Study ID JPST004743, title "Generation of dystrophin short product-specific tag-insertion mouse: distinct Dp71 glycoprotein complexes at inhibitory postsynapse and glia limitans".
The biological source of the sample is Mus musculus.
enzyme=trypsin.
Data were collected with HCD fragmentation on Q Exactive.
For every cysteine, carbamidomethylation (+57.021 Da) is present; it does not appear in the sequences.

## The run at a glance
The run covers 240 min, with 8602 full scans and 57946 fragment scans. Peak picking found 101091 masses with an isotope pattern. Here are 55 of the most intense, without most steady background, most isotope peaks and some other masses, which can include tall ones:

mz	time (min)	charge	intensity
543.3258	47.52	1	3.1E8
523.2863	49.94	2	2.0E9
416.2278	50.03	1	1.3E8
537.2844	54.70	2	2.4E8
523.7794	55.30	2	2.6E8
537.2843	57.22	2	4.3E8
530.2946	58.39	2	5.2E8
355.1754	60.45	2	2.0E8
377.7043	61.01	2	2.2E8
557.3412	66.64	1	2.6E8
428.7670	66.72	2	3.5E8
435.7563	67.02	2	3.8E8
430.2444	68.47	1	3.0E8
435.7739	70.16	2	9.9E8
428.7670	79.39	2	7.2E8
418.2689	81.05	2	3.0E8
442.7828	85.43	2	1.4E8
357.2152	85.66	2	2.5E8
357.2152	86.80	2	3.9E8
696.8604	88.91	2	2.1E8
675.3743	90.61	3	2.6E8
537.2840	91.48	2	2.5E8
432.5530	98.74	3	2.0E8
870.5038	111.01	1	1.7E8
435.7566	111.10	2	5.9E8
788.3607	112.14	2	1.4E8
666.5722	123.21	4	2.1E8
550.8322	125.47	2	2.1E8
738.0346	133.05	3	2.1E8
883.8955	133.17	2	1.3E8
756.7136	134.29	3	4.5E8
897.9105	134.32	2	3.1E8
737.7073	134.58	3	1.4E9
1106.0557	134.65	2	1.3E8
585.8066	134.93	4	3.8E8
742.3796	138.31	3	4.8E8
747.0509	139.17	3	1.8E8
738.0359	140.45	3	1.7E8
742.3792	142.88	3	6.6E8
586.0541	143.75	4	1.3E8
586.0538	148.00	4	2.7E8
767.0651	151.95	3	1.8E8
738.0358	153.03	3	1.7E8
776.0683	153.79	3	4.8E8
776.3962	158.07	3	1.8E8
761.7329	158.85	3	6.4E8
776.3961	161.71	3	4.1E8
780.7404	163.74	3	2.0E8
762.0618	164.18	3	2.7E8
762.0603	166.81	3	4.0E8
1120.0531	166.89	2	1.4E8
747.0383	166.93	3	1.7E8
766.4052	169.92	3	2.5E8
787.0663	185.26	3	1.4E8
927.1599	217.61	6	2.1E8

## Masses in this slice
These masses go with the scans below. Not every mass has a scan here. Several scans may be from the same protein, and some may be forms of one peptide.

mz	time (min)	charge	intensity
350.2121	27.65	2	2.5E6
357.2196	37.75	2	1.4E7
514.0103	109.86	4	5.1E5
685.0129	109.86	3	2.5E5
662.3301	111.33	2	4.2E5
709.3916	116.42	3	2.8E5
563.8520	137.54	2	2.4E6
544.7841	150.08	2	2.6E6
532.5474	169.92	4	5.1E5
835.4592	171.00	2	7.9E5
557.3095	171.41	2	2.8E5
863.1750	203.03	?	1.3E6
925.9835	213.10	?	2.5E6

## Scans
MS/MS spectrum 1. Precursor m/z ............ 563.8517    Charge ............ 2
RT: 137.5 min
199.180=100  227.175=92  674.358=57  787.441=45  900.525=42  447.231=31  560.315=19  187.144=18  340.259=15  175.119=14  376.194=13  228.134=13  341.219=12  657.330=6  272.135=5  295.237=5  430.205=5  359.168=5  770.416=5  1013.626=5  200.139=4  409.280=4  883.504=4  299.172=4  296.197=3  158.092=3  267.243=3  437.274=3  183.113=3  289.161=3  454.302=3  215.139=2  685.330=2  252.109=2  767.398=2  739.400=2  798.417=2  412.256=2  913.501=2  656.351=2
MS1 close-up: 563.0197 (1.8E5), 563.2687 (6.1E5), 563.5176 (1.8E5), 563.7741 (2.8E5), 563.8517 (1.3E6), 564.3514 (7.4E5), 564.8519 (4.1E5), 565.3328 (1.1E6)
Ions assigned:
y1+	175.119
y2+	289.161
y3+	376.194
y4+	447.231
y5+	560.315
y6+	674.358
y7+	787.441
y8+	900.525
b2+	227.175
b3+	340.259
y1-NH3+	158.092
y2-NH3+	272.135
y3-NH3+	359.168
y4-NH3+	430.205
y6-H2O+	656.351
y6-NH3+	657.330
y7-NH3+	770.416
y8-NH3+	883.504
a2+	199.180
internal-LN-CO	200.139
internal-LN	228.134
internal-NLA	299.172
internal-LLN	341.219
internal-LNLA	412.256
internal-LLLN	454.302
Top hit: LLLLNLASNR
ID confidence: near certain, 99%
Protein: Chondroadherin-like protein (Chadl, E9Q7T7)

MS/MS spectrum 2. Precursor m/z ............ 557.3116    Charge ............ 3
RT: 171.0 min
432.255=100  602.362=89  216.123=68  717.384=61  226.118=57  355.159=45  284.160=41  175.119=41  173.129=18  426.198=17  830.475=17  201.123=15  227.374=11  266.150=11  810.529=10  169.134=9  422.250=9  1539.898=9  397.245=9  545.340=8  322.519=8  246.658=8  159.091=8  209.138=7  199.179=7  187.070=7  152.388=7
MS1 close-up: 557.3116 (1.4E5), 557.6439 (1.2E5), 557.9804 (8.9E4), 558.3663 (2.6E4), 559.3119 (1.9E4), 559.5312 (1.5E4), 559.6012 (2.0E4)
Ions assigned:
y1+	175.119
y4+	432.255
y5+	545.340
y6+	602.362
y7+	717.384
y8+	830.475
b2+	201.123
b3-H2O+	284.160
b4-H2O+	397.245
a2+	173.129
internal-PQ	226.118
internal-PQE	355.159
internal-PQEA	426.198
Top hit: LSTLPQEALDGLGSLR
ID confidence: very likely, 90%
Protein: Chondroadherin-like protein (Chadl, E9Q7T7)

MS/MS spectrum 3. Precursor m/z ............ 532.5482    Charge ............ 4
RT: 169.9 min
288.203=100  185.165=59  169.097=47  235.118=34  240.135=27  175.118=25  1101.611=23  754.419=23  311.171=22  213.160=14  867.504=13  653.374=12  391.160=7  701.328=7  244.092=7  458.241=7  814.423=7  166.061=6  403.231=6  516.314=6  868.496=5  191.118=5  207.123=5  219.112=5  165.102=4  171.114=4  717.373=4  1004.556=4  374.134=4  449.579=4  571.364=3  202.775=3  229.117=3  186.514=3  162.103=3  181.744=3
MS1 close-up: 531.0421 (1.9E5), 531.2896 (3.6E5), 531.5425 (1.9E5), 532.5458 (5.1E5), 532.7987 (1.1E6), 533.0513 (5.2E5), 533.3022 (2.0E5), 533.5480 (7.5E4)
Ions assigned:
y1+	175.118
y2+	288.203
y3+	403.231
y4+	516.314
y5+	653.374
y6+	754.419
y7+	867.504
y8+	1004.556
y9+	1101.611
b2+	213.160
a2+	185.165
internal-PA	169.097
internal-AF-CO	191.118
internal-PH-CO	207.123
internal-AF	219.112
internal-DL	229.117
internal-PH	235.118
internal-PAA	240.135
internal-QD	244.092
internal-PAAA	311.171
internal-FQD	391.160
internal-PAAAF	458.241
Top hit: VLPAAAFQDLPHLTHLDLR
ID confidence: near certain, 99%
Protein: Chondroadherin-like protein (Chadl, E9Q7T7)

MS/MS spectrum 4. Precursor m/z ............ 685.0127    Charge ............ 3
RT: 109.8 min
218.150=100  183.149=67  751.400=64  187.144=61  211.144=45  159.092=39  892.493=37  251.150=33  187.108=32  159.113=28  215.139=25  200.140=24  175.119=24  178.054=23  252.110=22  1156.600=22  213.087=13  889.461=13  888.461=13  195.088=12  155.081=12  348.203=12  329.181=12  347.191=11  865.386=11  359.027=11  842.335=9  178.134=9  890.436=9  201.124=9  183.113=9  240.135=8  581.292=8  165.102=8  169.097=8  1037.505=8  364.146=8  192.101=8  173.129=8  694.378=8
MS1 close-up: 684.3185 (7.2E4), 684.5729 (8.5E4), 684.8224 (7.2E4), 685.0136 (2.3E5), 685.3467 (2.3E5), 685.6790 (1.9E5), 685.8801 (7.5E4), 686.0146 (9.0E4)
Ions assigned:
y2+	218.150
y3+	347.191
y5+	581.292
y6+	694.378
y7+	751.400
y8+	888.461
b2+	211.144
b8+	890.436
b9+	1037.505
y2-H2O+	200.140
y2-NH3+	201.124
y3-H2O+	329.181
a2+	183.149
internal-HG	195.088
internal-LH	251.150
internal-HN	252.110
internal-PLH	348.203
y8+ M+1	889.461
Top hit: IPLHNEDAFQHGISFEAK
ID confidence: near certain, 99%
Protein: Carboxyl-terminal PDZ ligand of neuronal nitric oxide synthase protein (Nos1ap, Q9D3A8)

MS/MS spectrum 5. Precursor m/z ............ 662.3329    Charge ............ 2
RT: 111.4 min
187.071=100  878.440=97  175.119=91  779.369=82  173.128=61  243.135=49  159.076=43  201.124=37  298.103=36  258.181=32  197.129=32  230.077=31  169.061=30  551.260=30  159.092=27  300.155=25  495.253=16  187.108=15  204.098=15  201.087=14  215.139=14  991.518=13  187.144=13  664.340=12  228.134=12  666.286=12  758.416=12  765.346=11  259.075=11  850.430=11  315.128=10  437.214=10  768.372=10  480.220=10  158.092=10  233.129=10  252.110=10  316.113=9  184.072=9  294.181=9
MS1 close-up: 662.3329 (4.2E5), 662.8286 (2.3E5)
Ions assigned: no ion series assigned
Top hit: unidentified

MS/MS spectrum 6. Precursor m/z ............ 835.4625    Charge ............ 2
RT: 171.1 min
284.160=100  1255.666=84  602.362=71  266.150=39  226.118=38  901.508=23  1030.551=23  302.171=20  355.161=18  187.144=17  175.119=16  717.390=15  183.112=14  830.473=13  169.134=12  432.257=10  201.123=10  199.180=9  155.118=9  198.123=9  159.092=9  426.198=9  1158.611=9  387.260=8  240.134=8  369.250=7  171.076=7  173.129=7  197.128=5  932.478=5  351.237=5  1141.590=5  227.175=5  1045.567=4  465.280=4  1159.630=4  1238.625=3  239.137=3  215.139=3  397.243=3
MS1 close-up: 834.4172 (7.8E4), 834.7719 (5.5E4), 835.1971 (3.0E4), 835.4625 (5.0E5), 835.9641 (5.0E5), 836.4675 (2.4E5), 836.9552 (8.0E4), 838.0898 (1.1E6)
The same neutral mass as scan 2, at another charge and at about the same time. Recurring here: that scan's b2+, y1+, y4+, y6+, y7+ and y8+.
Ions assigned:
y1+	175.119
y4+	432.257
y6+	602.362
y7+	717.390
y8+	830.473
y9+	901.508
y10+	1030.551
y11+	1158.611
y12+	1255.666
b2+	201.123
b3+	302.171
y11-NH3+	1141.590
b2-H2O+	183.112
b3-H2O+	284.160
b4-H2O+	397.243
a2+	173.129
internal-TL-CO	187.144
internal-TL-H2O	197.128
internal-PQ-CO	198.123
internal-TL	215.139
internal-PQ	226.118
internal-PQE	355.161
internal-PQEA	426.198
Top hit: LSTLPQEALDGLGSLR
ID confidence: near certain, 99%
Protein: Chondroadherin-like protein (Chadl, E9Q7T7)

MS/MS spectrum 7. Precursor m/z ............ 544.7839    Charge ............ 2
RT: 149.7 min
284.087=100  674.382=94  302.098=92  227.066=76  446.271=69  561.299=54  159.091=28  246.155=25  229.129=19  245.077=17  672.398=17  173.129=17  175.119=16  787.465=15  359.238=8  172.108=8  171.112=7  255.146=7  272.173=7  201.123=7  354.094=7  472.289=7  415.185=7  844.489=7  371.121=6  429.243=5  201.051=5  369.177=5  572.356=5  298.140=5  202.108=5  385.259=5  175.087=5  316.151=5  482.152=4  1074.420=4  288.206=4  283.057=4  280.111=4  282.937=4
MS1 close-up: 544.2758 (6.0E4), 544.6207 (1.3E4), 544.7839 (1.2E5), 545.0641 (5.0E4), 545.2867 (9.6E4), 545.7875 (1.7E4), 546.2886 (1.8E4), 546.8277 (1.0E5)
Ions assigned:
y1+	175.119
y4+	561.299
y5+	674.382
y6+	787.465
b3+	302.098
b4+	415.185
b3-H2O+	284.087
Top hit: EGDLLTK[Formyl]ER
ID confidence: toss-up, 55%
Other candidates: EGDLLT[Formyl]KER - long shot, 30%
Protein: Cytoplasmic FMR1-interacting protein 2 (Cyfip2, Q5SQX6) (or a close relative)

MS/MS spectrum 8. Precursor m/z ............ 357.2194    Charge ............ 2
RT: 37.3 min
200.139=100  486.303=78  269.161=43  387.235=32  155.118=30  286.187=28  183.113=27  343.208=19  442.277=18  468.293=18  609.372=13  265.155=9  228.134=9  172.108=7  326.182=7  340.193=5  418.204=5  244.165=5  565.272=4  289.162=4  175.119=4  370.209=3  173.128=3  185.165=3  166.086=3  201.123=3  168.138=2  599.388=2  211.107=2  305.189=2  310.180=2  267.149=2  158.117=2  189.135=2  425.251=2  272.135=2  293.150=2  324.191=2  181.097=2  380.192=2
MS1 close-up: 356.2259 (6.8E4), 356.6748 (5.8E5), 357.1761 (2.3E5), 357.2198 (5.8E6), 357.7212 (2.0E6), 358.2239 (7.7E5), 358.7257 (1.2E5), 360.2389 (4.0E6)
Ions assigned:
y1+	189.135
y2+	286.187
y4+	486.303
b3+	228.134
y1-NH3+	172.108
y2-NH3+	269.161
y4-H2O+	468.293
a3+	200.139
internal-SL-CO	173.128
internal-SL-H2O	183.113
internal-SL	201.123
Top hit: GLGSLPR[Methyl]
ID confidence: likely, 65%
Other candidates: GGLSLPR[Methyl] - long shot, 10%; another sequence or form - long shot, 25%
Protein: Break repair meiotic recombinase recruitment factor 1 (Brme1, Q6DIA7), if the peptide is right

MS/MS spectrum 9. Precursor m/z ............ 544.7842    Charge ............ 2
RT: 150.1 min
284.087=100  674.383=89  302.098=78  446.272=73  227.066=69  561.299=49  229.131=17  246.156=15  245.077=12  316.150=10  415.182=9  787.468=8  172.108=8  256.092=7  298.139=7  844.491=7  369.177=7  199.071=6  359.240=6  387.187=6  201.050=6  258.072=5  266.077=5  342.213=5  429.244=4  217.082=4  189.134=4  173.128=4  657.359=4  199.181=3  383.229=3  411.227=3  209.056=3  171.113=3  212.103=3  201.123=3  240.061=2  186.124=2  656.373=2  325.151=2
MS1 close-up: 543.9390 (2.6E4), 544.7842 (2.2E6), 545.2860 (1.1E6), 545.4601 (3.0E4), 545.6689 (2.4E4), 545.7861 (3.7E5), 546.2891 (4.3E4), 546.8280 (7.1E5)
Ions assigned:
y4+	561.299
y5+	674.383
y6+	787.468
b3+	302.098
b4+	415.182
y5-H2O+	656.373
y5-NH3+	657.359
b3-H2O+	284.087
a4+	387.187
Top hit: EGDLLTK[Formyl]ER
ID confidence: long shot, 25%
Other candidates: EGDLLT[Formyl]KER - long shot, 10%; another sequence or form - likely, 65%
Protein: Cytoplasmic FMR1-interacting protein 2 (Cyfip2, Q5SQX6) (or a close relative), if the peptide is right

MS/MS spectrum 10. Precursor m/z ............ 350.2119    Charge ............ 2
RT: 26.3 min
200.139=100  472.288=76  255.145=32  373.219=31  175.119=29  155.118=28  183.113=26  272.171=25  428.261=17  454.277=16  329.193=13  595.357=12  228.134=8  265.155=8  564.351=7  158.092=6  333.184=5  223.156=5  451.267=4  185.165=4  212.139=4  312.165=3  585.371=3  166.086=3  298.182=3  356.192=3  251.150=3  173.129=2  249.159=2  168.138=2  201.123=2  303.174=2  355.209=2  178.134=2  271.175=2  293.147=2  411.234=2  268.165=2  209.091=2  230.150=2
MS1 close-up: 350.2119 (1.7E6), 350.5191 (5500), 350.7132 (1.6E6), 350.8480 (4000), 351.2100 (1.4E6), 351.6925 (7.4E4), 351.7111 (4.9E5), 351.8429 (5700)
Ions assigned: no ion series assigned
Top hit: no peptide assigned

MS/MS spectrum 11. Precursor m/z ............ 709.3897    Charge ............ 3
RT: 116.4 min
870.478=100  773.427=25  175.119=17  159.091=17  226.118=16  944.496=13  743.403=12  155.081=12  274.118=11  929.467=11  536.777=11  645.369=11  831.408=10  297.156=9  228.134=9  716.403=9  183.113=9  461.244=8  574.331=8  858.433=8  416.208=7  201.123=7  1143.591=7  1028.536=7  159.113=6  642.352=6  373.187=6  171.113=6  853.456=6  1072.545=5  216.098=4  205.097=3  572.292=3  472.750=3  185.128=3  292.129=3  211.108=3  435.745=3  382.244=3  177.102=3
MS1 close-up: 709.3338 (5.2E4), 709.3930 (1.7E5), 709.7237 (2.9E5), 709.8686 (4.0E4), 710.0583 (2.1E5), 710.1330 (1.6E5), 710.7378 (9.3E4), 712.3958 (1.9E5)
Ions assigned:
y1+	175.119
y4+	461.244
y5+	574.331
y6+	645.369
y7+	716.403
y8+	773.427
y9+	870.478
y9++	435.745
b2+	201.123
b7+	831.408
b7++	416.208
b8+	944.496
b8++	472.750
b9+	1072.545
b9++	536.777
b10+	1143.591
b10++	572.292
y9-NH3+	853.456
b2-H2O+	183.113
internal-PG	155.081
internal-AL	185.128
internal-SQ	216.098
internal-PGA	226.118
internal-PGAA	297.156
Top hit: LSLHHNELQALPGAALSQAR
ID confidence: near certain, 99%
Protein: Chondroadherin-like protein (Chadl, E9Q7T7)

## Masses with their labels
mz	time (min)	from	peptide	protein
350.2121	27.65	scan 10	unknown	-
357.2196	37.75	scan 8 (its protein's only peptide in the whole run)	GLGSLPR[Methyl] (uncertain)	Brme1, if the peptide is right (rests on one peptide)
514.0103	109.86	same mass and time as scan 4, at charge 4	IPLHNEDAFQHGISFEAK	Nos1ap
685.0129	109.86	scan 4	IPLHNEDAFQHGISFEAK	Nos1ap
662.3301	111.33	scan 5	unknown	-
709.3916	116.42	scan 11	LSLHHNELQALPGAALSQAR	Chadl
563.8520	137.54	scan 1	LLLLNLASNR	Chadl
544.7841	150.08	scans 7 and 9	EGDLLTK[Formyl]ER (site uncertain)	Cyfip2 (or a close relative)
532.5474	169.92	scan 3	VLPAAAFQDLPHLTHLDLR	Chadl
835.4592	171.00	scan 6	LSTLPQEALDGLGSLR	Chadl
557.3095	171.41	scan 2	LSTLPQEALDGLGSLR	Chadl
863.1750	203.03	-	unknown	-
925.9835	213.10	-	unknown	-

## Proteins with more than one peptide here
- Scans 1, 2, 3, 6 and 11: 4 peptides of Chondroadherin-like protein (Chadl, E9Q7T7). These scans cover residues 75-93, 111-136 and 210-229 of its 748 residues.